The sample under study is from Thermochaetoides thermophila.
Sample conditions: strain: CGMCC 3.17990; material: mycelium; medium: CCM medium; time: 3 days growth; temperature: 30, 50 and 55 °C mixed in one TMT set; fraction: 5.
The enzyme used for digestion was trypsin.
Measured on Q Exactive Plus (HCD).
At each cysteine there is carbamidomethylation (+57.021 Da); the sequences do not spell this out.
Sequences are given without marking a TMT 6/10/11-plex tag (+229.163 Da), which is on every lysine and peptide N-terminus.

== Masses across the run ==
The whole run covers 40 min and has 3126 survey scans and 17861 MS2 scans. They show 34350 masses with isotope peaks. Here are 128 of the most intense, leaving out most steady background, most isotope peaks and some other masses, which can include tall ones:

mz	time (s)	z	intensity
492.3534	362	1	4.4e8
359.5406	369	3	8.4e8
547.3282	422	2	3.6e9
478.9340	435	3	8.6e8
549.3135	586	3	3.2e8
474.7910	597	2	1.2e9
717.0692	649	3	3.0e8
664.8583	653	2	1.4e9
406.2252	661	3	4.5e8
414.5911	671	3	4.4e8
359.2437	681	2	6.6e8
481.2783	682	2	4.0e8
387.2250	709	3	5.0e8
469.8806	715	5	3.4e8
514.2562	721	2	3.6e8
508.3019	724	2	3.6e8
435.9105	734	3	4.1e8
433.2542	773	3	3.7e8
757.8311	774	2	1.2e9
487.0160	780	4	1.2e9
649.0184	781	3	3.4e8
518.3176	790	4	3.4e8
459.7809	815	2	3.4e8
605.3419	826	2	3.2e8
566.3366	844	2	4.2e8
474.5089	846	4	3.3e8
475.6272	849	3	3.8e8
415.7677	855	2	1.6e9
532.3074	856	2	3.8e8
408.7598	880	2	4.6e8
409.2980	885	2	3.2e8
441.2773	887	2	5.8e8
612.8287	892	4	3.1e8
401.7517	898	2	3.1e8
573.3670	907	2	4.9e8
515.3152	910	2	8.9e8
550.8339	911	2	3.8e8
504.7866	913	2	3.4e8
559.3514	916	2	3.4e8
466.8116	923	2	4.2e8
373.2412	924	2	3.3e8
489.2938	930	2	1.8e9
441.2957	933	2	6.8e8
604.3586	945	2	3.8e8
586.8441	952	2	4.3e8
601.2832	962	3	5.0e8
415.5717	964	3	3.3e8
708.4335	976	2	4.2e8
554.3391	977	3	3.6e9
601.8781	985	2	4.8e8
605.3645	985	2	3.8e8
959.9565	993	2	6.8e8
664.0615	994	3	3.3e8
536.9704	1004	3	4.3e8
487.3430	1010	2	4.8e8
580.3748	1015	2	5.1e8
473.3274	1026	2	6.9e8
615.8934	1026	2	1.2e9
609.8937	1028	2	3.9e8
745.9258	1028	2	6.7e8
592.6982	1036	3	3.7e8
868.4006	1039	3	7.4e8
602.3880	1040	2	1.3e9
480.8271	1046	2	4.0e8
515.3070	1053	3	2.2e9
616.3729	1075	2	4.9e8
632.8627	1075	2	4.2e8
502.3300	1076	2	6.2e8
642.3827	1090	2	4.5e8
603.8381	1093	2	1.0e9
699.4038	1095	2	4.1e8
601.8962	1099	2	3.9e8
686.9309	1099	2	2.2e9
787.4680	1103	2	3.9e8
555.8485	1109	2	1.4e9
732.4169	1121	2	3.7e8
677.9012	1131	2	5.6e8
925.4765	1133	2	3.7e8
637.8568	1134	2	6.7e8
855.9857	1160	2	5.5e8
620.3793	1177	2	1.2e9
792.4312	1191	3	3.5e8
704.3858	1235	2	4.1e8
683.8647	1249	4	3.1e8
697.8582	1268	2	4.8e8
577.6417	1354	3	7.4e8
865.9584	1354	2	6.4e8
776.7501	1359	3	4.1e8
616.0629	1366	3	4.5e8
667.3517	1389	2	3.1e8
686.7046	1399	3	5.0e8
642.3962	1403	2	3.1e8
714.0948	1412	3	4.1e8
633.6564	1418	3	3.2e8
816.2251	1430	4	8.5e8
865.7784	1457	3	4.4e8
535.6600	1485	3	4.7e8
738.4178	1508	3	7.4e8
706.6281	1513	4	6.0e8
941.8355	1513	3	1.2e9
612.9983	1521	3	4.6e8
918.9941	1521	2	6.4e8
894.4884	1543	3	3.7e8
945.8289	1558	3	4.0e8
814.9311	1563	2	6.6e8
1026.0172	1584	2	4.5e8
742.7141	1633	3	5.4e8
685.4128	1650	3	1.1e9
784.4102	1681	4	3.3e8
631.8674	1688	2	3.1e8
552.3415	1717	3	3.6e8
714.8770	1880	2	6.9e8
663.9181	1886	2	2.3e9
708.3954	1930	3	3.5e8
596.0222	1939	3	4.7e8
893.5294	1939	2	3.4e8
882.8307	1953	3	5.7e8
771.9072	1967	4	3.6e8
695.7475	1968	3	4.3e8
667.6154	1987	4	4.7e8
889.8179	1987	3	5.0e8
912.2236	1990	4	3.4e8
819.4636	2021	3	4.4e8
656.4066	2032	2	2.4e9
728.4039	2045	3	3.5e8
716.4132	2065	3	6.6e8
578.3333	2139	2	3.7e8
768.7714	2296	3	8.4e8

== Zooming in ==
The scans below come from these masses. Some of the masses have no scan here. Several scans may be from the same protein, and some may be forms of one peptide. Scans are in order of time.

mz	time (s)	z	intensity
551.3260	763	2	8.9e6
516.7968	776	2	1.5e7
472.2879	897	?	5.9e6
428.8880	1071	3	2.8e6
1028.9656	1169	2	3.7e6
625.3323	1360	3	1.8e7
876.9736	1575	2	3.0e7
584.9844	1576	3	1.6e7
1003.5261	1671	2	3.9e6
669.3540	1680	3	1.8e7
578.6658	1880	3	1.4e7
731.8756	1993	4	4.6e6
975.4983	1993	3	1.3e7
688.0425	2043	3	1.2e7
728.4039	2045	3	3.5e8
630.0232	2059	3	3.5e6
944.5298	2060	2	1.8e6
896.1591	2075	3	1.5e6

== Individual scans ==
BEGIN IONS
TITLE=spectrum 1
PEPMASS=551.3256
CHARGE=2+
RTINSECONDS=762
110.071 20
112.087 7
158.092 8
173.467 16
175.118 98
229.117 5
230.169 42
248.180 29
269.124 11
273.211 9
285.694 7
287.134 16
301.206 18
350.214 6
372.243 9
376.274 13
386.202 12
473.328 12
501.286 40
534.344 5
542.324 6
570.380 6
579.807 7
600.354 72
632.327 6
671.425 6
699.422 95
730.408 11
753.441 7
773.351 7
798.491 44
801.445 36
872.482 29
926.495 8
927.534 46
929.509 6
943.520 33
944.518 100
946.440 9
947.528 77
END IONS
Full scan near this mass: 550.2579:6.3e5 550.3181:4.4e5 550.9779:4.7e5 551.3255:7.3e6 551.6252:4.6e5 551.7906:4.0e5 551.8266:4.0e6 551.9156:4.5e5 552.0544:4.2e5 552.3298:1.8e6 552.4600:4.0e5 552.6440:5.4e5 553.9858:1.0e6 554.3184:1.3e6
ID: AAEVVVER
P(correct): 0.99
Other contenders: nothing close
Source protein: Protein kinase domain-containing protein (CTHT_0042880, G0SAN2, Chaetomium thermophilum)
Fragment ions: 112.09 [immonium R-NH3]; 158.09 [y1-NH3]; 175.12 [y1]; 229.12 [int(EV)]; 230.17 [cleaved tag]; 273.21 [a1]; 287.13 [y2-NH3]; 301.21 [b1]; 372.24 [b2]; 386.20 [y3-NH3]; 501.29 [b3]; 542.32 [p-H2O(2+)]; 600.35 [b4]; 671.43 [a5]; 699.42 [b5]; 730.41 [y6]; 798.49 [b6]; 801.45 [y7]; 927.53 [b7]

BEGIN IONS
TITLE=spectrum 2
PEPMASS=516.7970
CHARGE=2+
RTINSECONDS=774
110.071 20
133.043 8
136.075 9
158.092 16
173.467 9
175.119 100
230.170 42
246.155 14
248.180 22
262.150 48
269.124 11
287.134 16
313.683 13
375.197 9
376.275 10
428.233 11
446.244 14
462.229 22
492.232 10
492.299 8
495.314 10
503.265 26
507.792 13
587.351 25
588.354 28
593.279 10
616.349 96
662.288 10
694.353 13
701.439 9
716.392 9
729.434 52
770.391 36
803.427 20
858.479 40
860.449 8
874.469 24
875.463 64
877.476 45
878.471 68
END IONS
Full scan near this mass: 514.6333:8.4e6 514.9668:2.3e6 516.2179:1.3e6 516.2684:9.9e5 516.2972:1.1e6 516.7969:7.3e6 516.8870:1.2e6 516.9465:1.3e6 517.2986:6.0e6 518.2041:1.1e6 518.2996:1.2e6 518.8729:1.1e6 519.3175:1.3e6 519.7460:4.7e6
ID: SEGLIER
P(correct): 0.99
Other contenders: nothing close
Source protein: Serine hydrolase domain-containing protein (CTHT_0010690, G0S0N8, Chaetomium thermophilum)
Fragment ions: 158.09 [y1-NH3]; 175.12 [y1]; 230.17 [cleaved tag]; 287.13 [y2-NH3]; 428.23 [b2-H2O]; 446.24 [b2]; 503.27 [b3]; 507.79 [p-H2O(2+)]; 587.35 [y5]; 588.35 [a4]; 616.35 [b4]; 701.44 [a5]; 716.39 [y6]; 729.43 [b5]; 858.48 [b6]

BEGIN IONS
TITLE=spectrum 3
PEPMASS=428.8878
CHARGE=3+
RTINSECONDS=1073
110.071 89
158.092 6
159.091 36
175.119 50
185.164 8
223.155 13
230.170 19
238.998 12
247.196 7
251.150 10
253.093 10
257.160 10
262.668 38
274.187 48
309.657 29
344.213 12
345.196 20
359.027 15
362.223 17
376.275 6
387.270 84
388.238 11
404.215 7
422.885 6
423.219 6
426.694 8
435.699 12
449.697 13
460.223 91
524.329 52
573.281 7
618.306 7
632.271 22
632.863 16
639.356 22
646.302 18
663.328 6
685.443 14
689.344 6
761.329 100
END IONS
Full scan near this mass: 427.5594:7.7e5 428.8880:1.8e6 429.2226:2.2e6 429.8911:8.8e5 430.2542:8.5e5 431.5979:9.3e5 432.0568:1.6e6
ID: DDWDHIVR
P(correct): 0.99
Other contenders: nothing close
Source protein: Carboxypeptidase (CTHT_0026440, G0S6J5, Chaetomium thermophilum)
Fragment ions: 110.07 [immonium H]; 158.09 [y1-NH3]; 159.09 [immonium W]; 175.12 [y1]; 223.16 [int(HI-CO)]; 230.17 [cleaved tag]; 251.15 [int(HI)]; 253.09 [int(DH)]; 257.16 [y2-NH3]; 262.67 [y4(2+)]; 274.19 [y2]; 345.20 [b1]; 387.27 [y3]; 404.22 [y6-H2O(2+)]; 422.89 [p-H2O(3+)]; 423.22 [p-H2O(3+) 13C]; 449.70 [b5(2+)]; 460.22 [b2]; 524.33 [y4]; 618.31 [a3]; 639.36 [y5]; 646.30 [b3]; 761.33 [b4]

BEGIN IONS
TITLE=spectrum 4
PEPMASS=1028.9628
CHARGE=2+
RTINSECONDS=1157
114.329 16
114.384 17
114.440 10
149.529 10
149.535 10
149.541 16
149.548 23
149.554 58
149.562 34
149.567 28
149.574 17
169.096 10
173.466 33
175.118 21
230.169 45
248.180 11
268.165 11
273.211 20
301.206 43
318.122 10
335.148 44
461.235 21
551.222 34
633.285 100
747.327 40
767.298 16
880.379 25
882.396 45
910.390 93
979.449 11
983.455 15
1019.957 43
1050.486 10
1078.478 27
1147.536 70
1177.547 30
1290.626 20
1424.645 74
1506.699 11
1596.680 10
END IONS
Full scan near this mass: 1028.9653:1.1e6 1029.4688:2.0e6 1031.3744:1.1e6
ID: ACGDGGYPAVLSESECR
P(correct): 0.99
Other contenders: nothing close
Source protein: Carboxypeptidase (CTHT_0026440, G0S6J5, Chaetomium thermophilum)
Fragment ions: 169.10 [int(PA)]; 175.12 [y1]; 230.17 [cleaved tag]; 268.17 [int(PAV)]; 273.21 [a1]; 301.21 [b1]; 318.12 [y2-NH3]; 335.15 [y2]; 461.24 [b2]; 551.22 [y4]; 633.29 [b4]; 747.33 [b6]; 767.30 [y6]; 880.38 [y7]; 882.40 [a7]; 910.39 [b7]; 979.45 [y8]; 1019.96 [p-H2O(2+)]; 1050.49 [y9]; 1078.48 [b9]; 1147.54 [y10]; 1177.55 [b10]; 1290.63 [b11]; 1424.65 [y13]; 1506.70 [b13]; 1596.68 [y15]

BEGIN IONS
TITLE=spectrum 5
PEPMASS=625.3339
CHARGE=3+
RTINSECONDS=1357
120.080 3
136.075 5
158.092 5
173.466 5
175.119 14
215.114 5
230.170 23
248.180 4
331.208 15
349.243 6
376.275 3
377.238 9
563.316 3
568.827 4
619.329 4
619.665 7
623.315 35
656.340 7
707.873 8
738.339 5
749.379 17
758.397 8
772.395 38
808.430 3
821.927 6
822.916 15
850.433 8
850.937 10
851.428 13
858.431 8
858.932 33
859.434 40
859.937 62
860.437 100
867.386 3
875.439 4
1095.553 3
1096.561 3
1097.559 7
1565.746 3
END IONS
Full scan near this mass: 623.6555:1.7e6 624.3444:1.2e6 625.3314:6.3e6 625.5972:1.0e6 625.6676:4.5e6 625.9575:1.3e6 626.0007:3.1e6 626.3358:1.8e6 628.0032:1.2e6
ID: FWSKEDYEVGR
P(correct): 0.99
Other contenders: nothing close
Source protein: Phosphoribosylaminoimidazole-succinocarboxamide synthase (CTHT_0064510, G0SEP7, Chaetomium thermophilum)
Fragment ions: 120.08 [immonium F]; 136.08 [immonium Y]; 158.09 [y1-NH3]; 175.12 [y1]; 215.11 [y2-NH3]; 230.17 [cleaved tag]; 331.21 [y3]; 349.24 [a1]; 377.24 [b1]; 563.32 [b2]; 568.83 [b5(2+)]; 619.33 [p-H2O(3+)]; 619.67 [p-H2O(3+) 13C]; 623.32 [y5]; 656.34 [y9(2+)]; 707.87 [b7(2+)]; 738.34 [y6]; 749.38 [y10(2+)]; 772.40 [b8(2+)]; 821.93 [b9(2+)]; 850.43 [b10(2+)]; 850.94 [b10(2+) 13C]; 867.39 [y7]

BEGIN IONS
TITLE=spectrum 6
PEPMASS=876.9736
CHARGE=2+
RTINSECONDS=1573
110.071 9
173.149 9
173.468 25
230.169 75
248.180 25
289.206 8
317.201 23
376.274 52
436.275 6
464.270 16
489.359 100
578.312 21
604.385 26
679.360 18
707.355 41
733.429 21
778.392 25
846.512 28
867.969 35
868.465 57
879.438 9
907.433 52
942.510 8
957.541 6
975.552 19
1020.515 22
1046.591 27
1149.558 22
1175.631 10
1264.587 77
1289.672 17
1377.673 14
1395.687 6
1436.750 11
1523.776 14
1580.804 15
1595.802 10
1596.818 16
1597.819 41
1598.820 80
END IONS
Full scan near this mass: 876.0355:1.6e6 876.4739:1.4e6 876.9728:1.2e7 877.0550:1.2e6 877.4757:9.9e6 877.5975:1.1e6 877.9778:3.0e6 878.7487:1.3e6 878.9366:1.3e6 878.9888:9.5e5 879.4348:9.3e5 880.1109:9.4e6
ID: SFNEAELEDLK
P(correct): 0.99
Other contenders: nothing close
Source protein: Carboxypeptidase (CTHT_0026440, G0S6J5, Chaetomium thermophilum)
Fragment ions: 230.17 [cleaved tag]; 289.21 [a1]; 317.20 [b1]; 376.27 [y1]; 436.28 [a2]; 464.27 [b2]; 489.36 [y2]; 578.31 [b3]; 604.39 [y3]; 679.36 [a4]; 707.36 [b4]; 733.43 [y4]; 778.39 [b5]; 846.51 [y5]; 867.97 [p-H2O(2+)]; 868.47 [p-NH3(2+)]; 879.44 [a6]; 907.43 [b6]; 957.54 [y6-H2O]; 975.55 [y6]; 1020.52 [b7]; 1046.59 [y7]; 1149.56 [b8]; 1175.63 [y8]; 1264.59 [b9]; 1289.67 [y9]; 1377.67 [b10]; 1436.75 [y10]

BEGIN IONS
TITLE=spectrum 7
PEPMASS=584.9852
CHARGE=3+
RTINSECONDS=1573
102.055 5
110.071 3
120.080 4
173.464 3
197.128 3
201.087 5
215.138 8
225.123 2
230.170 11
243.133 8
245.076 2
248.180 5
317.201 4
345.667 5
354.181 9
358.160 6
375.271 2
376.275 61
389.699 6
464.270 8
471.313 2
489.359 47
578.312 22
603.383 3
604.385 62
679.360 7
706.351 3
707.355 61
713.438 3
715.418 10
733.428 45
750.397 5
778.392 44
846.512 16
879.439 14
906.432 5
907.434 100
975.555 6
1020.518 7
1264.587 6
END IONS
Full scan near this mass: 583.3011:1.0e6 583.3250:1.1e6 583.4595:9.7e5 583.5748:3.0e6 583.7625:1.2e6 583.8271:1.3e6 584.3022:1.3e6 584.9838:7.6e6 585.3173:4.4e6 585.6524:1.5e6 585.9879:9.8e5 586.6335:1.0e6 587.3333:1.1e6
Same neutral mass as scan 6, at another charge and at about the same time. Recurring here: scan 6's b7, b9, y1, y2, y3, y4, y5 and y6.
ID: SFNEAELEDLK
P(correct): 0.99
Other contenders: nothing close
Source protein: Carboxypeptidase (CTHT_0026440, G0S6J5, Chaetomium thermophilum)
Fragment ions: 102.06 [immonium E]; 120.08 [immonium F]; 201.09 [int(EA)]; 215.14 [int(EL-CO)]; 225.12 [int(EL-H2O)]; 230.17 [cleaved tag]; 243.13 [int(EL)]; 245.08 [int(ED)]; 317.20 [b1]; 358.16 [int(LED)]; 376.28 [y1]; 464.27 [b2]; 489.36 [y2]; 578.31 [b3]; 604.39 [y3]; 679.36 [a4]; 707.36 [b4]; 715.42 [y4-H2O]; 733.43 [y4]; 750.40 [a5]; 778.39 [b5]; 846.51 [y5]; 879.44 [a6]; 907.43 [b6]; 975.56 [y6]; 1020.52 [b7]; 1264.59 [b9]

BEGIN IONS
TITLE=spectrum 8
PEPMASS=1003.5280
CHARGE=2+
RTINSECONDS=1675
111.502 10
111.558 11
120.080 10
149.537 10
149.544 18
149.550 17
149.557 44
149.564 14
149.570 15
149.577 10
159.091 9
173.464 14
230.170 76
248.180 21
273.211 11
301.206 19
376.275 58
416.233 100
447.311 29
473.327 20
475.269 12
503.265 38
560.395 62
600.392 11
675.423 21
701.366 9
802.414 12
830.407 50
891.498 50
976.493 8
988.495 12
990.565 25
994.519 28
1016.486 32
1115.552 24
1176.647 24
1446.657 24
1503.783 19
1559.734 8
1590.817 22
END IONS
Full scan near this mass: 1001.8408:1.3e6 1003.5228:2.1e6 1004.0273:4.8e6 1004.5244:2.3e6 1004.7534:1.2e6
ID: ADSPTEWVSEDLAK
P(correct): 0.99
Other contenders: nothing close
Source protein: Probable electron transfer flavoprotein subunit alpha (CTHT_0034170, G0S648, Chaetomium thermophilum)
Fragment ions: 159.09 [immonium W]; 230.17 [cleaved tag]; 273.21 [a1]; 301.21 [b1]; 376.28 [y1]; 416.23 [b2]; 447.31 [y2]; 475.27 [a3]; 503.27 [b3]; 560.40 [y3]; 675.42 [y4]; 701.37 [b5]; 802.41 [a6]; 830.41 [b6]; 891.50 [y6]; 988.50 [a7]; 990.57 [y7]; 994.52 [p-H2O(2+)]; 1016.49 [b7]; 1115.55 [b8]; 1176.65 [y8]; 1446.66 [b11]; 1503.78 [y11]; 1559.73 [b12]; 1590.82 [y12]

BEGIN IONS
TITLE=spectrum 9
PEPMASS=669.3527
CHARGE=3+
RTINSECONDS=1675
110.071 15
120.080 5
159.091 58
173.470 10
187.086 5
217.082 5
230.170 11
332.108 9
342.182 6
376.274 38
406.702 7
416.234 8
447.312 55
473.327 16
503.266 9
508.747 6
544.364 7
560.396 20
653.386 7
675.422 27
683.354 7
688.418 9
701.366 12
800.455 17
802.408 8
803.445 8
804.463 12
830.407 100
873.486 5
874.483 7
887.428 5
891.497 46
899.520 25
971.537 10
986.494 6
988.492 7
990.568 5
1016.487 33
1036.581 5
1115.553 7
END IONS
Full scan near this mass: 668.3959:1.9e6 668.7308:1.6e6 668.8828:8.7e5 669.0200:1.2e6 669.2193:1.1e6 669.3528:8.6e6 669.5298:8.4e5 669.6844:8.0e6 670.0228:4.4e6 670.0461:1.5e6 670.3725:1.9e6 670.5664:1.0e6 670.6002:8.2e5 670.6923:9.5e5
Same neutral mass as scan 8, at another charge and at about the same time. Shared peaks include scan 8's b7, b8, y1, y2, y3, y4, y6 and y7.
ID: ADSPTEWVSEDLAK
P(correct): 0.99
Other contenders: nothing close
Source protein: Probable electron transfer flavoprotein subunit alpha (CTHT_0034170, G0S648, Chaetomium thermophilum)
Fragment ions: 159.09 [immonium W]; 217.08 [int(SE)]; 230.17 [cleaved tag]; 332.11 [int(SED)]; 376.27 [y1]; 416.23 [b2]; 447.31 [y2]; 503.27 [b3]; 560.40 [y3]; 675.42 [y4]; 683.35 [b5-H2O]; 701.37 [b5]; 802.41 [a6]; 804.46 [y5]; 830.41 [b6]; 873.49 [y6-H2O]; 891.50 [y6]; 988.49 [a7]; 990.57 [y7]; 1016.49 [b7]; 1115.55 [b8]

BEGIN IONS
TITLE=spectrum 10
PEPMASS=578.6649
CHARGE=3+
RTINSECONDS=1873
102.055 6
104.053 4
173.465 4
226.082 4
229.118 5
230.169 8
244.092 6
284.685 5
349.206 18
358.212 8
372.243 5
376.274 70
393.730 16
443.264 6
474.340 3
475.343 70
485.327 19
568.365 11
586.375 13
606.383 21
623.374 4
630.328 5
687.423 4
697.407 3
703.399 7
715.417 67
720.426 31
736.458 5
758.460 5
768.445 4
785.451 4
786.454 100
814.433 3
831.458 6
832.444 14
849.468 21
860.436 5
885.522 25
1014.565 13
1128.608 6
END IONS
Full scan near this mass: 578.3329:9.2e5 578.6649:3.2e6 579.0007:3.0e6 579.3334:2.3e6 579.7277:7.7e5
ID: AAITEAVENMVK
P(correct): 0.99
Other contenders: nothing close
Source protein: Uroporphyrinogen decarboxylase (CTHT_0053660, G0SBI1, Chaetomium thermophilum)
Fragment ions: 102.06 [immonium E]; 104.05 [immonium M]; 226.08 [int(EN-H2O)]; 229.12 [int(VE)]; 230.17 [cleaved tag]; 244.09 [int(EN)]; 372.24 [b2]; 376.27 [y1]; 475.34 [y2]; 485.33 [b3]; 568.37 [b4-H2O]; 586.38 [b4]; 606.38 [y3]; 687.42 [a5]; 697.41 [b5-H2O]; 703.40 [y4-NH3]; 715.42 [b5]; 720.43 [y4]; 758.46 [a6]; 768.45 [b6-H2O]; 786.45 [b6]; 831.46 [y5-H2O]; 832.44 [y5-NH3]; 849.47 [y5]; 885.52 [b7]; 1014.57 [b8]; 1128.61 [b9]

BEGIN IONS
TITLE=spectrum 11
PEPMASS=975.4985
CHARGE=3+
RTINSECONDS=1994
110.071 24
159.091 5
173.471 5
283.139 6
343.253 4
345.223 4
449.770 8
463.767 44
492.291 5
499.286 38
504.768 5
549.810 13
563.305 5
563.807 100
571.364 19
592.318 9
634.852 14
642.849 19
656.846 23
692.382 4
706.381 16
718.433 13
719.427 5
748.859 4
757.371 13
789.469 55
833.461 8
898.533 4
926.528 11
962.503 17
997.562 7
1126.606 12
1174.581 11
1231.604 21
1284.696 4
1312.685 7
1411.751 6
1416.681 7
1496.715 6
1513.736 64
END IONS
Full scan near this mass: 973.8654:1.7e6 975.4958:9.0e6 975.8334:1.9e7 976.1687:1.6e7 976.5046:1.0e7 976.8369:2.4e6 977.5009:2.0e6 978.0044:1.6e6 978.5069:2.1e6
ID: LIDFAHAEWVPGQGPDENNLFGIR
P(correct): 0.99
Other contenders: nothing close
Source protein: Kinase (CTHT_0035620, G0S6Z8, Chaetomium thermophilum)
Fragment ions: 110.07 [immonium H]; 159.09 [immonium W]; 283.14 [int(PGQ)]; 343.25 [b1]; 345.22 [y3]; 463.77 [b6(2+)]; 492.29 [y4]; 499.29 [b7(2+)]; 563.81 [b8(2+)]; 571.36 [b3]; 656.85 [b9(2+)]; 706.38 [b10(2+)]; 718.43 [b4]; 748.86 [y14-NH3(2+)]; 757.37 [y14(2+)]; 789.47 [b5]; 833.46 [y7]; 898.53 [a6]; 926.53 [b6]; 962.50 [y8]; 997.56 [b7]; 1126.61 [b8]; 1174.58 [y10]; 1231.60 [y11]; 1284.70 [a9]; 1312.69 [b9]; 1411.75 [b10]; 1416.68 [y13]; 1496.72 [y14-NH3]; 1513.74 [y14]

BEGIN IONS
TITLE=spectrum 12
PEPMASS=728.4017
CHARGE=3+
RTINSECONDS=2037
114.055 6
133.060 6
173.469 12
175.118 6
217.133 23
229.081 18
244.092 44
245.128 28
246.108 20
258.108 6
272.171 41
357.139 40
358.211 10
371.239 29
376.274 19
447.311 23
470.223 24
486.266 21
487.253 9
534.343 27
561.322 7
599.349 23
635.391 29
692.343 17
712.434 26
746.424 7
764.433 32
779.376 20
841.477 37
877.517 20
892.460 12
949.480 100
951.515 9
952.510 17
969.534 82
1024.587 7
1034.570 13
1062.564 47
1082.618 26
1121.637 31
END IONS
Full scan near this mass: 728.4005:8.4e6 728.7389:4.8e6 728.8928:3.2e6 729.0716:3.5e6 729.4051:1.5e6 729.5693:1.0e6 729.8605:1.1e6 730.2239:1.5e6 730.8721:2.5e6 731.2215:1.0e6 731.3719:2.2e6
ID: unidentified

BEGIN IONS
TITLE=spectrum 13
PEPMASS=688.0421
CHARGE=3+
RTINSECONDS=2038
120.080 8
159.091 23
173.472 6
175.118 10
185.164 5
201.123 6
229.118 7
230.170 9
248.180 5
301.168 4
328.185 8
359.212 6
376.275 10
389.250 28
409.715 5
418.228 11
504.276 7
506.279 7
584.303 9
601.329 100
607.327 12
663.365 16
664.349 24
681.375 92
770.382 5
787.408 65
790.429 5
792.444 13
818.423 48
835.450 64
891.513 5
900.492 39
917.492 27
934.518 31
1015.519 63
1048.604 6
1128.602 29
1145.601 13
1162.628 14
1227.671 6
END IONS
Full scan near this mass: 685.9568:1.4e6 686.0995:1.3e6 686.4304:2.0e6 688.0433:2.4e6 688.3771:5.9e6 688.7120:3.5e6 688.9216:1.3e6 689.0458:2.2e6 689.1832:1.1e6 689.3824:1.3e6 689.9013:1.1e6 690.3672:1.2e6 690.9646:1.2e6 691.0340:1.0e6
ID: no peptide assigned

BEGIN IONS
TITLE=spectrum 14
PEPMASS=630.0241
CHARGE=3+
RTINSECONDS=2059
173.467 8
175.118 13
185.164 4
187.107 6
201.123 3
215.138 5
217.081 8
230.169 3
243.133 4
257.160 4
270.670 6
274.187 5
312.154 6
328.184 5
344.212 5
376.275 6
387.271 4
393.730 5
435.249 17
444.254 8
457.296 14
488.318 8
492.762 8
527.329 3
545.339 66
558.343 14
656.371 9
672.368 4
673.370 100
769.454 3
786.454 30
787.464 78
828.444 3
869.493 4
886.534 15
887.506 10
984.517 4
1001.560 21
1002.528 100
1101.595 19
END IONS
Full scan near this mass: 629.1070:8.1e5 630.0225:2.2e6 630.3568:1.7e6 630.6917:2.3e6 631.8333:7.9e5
ID: NITDLTDVLEGTIVR
P(correct): 0.99
Other contenders: nothing close
Source protein: RNA helicase (Ski2)-like protein (CTHT_0011080, G0S0S6, Chaetomium thermophilum)
Fragment ions: 175.12 [y1]; 215.14 [int(IT)]; 217.08 [int(TD)]; 230.17 [cleaved tag]; 243.13 [int(LE)]; 257.16 [y2-NH3]; 274.19 [y2]; 328.18 [int(DVL)]; 344.21 [b1]; 387.27 [y3]; 457.30 [b2]; 488.32 [y4]; 527.33 [y5-H2O]; 545.34 [y5]; 558.34 [b3]; 656.37 [y6-H2O]; 673.37 [b4]; 769.45 [y7-H2O]; 786.45 [b5]; 787.46 [y7]; 869.49 [b6-H2O]; 886.53 [y8]; 887.51 [b6]; 984.52 [b7-H2O]; 1001.56 [y9]; 1002.53 [b7]; 1101.60 [b8]

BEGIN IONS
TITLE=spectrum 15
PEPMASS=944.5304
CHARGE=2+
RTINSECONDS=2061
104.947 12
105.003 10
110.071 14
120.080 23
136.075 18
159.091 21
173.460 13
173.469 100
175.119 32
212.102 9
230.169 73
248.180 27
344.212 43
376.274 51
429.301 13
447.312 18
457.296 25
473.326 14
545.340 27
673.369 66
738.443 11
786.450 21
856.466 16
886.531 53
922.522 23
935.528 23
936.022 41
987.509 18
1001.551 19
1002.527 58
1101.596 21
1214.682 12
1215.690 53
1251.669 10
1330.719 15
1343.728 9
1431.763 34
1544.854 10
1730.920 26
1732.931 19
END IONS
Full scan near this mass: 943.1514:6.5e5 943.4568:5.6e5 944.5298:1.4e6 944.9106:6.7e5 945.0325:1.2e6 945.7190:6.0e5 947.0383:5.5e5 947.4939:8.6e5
The same neutral mass as scan 14, in a different charge state and at about the same time. The peaks in common include scan 14's b4, b5, b7, b8, y1, y5, y8 and y9.
ID: NITDLTDVLEGTIVR
P(correct): 0.99
Other contenders: nothing close
Source protein: RNA helicase (Ski2)-like protein (CTHT_0011080, G0S0S6, Chaetomium thermophilum)
Fragment ions: 175.12 [y1]; 230.17 [cleaved tag]; 344.21 [b1]; 429.30 [a2]; 457.30 [b2]; 545.34 [y5]; 673.37 [b4]; 786.45 [b5]; 886.53 [y8]; 935.53 [p-H2O(2+)]; 936.02 [p-NH3(2+)]; 1001.55 [y9]; 1002.53 [b7]; 1101.60 [b8]; 1214.68 [b9]; 1215.69 [y11]; 1330.72 [y12]; 1343.73 [b10]; 1431.76 [y13]; 1544.85 [y14]

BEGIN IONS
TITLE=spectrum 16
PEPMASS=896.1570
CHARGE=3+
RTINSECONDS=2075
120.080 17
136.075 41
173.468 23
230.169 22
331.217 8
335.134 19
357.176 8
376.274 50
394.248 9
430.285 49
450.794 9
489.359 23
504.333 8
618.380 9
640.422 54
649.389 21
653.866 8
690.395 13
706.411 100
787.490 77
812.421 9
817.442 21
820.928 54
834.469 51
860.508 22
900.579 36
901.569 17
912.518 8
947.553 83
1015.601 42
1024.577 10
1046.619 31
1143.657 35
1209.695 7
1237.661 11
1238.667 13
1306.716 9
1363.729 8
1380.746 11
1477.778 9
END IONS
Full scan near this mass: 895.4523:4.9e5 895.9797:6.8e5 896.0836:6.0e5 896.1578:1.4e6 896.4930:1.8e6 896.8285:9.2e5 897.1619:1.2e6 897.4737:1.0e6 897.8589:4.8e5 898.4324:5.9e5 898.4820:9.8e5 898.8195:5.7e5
ID: no reliable match

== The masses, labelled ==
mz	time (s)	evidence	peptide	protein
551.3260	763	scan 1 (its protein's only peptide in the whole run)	AAEVVVER	Protein kinase domain-containing protein (G0SAN2) (rests on one peptide)
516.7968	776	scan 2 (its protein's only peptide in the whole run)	SEGLIER	Serine hydrolase domain-containing protein (G0S0N8) (rests on one peptide)
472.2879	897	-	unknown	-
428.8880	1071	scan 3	DDWDHIVR	Carboxypeptidase (G0S6J5)
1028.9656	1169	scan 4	ACGDGGYPAVLSESECR	Carboxypeptidase (G0S6J5)
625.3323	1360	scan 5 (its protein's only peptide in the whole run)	FWSKEDYEVGR	Phosphoribosylaminoimidazole-succinocarboxamide synthase (G0SEP7) (rests on one peptide)
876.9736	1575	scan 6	SFNEAELEDLK	Carboxypeptidase (G0S6J5)
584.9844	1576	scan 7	SFNEAELEDLK	Carboxypeptidase (G0S6J5)
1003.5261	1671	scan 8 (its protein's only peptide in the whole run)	ADSPTEWVSEDLAK	Probable electron transfer flavoprotein subunit alpha (G0S648) (rests on one peptide)
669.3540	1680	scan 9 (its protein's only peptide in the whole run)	ADSPTEWVSEDLAK	Probable electron transfer flavoprotein subunit alpha (G0S648) (rests on one peptide)
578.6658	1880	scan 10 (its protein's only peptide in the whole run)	AAITEAVENMVK	Uroporphyrinogen decarboxylase (G0SBI1) (rests on one peptide)
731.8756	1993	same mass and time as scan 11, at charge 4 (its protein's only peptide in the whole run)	LIDFAHAEWVPGQGPDENNLFGIR	Kinase (G0S6Z8) (rests on one peptide)
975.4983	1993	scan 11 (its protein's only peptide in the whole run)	LIDFAHAEWVPGQGPDENNLFGIR	Kinase (G0S6Z8) (rests on one peptide)
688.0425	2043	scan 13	unknown	-
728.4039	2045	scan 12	unknown	-
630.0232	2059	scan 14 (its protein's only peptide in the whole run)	NITDLTDVLEGTIVR	RNA helicase (Ski2)-like protein (G0S0S6) (rests on one peptide)
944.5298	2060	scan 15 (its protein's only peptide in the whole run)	NITDLTDVLEGTIVR	RNA helicase (Ski2)-like protein (G0S0S6) (rests on one peptide)
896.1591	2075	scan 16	unknown	-

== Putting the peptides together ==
- Scans 3, 4, 6 and 7: 3 peptides of Carboxypeptidase (CTHT_0026440, G0S6J5, Chaetomium thermophilum). These scans cover residues 98-105, 324-340 and 492-502 of its 554 residues.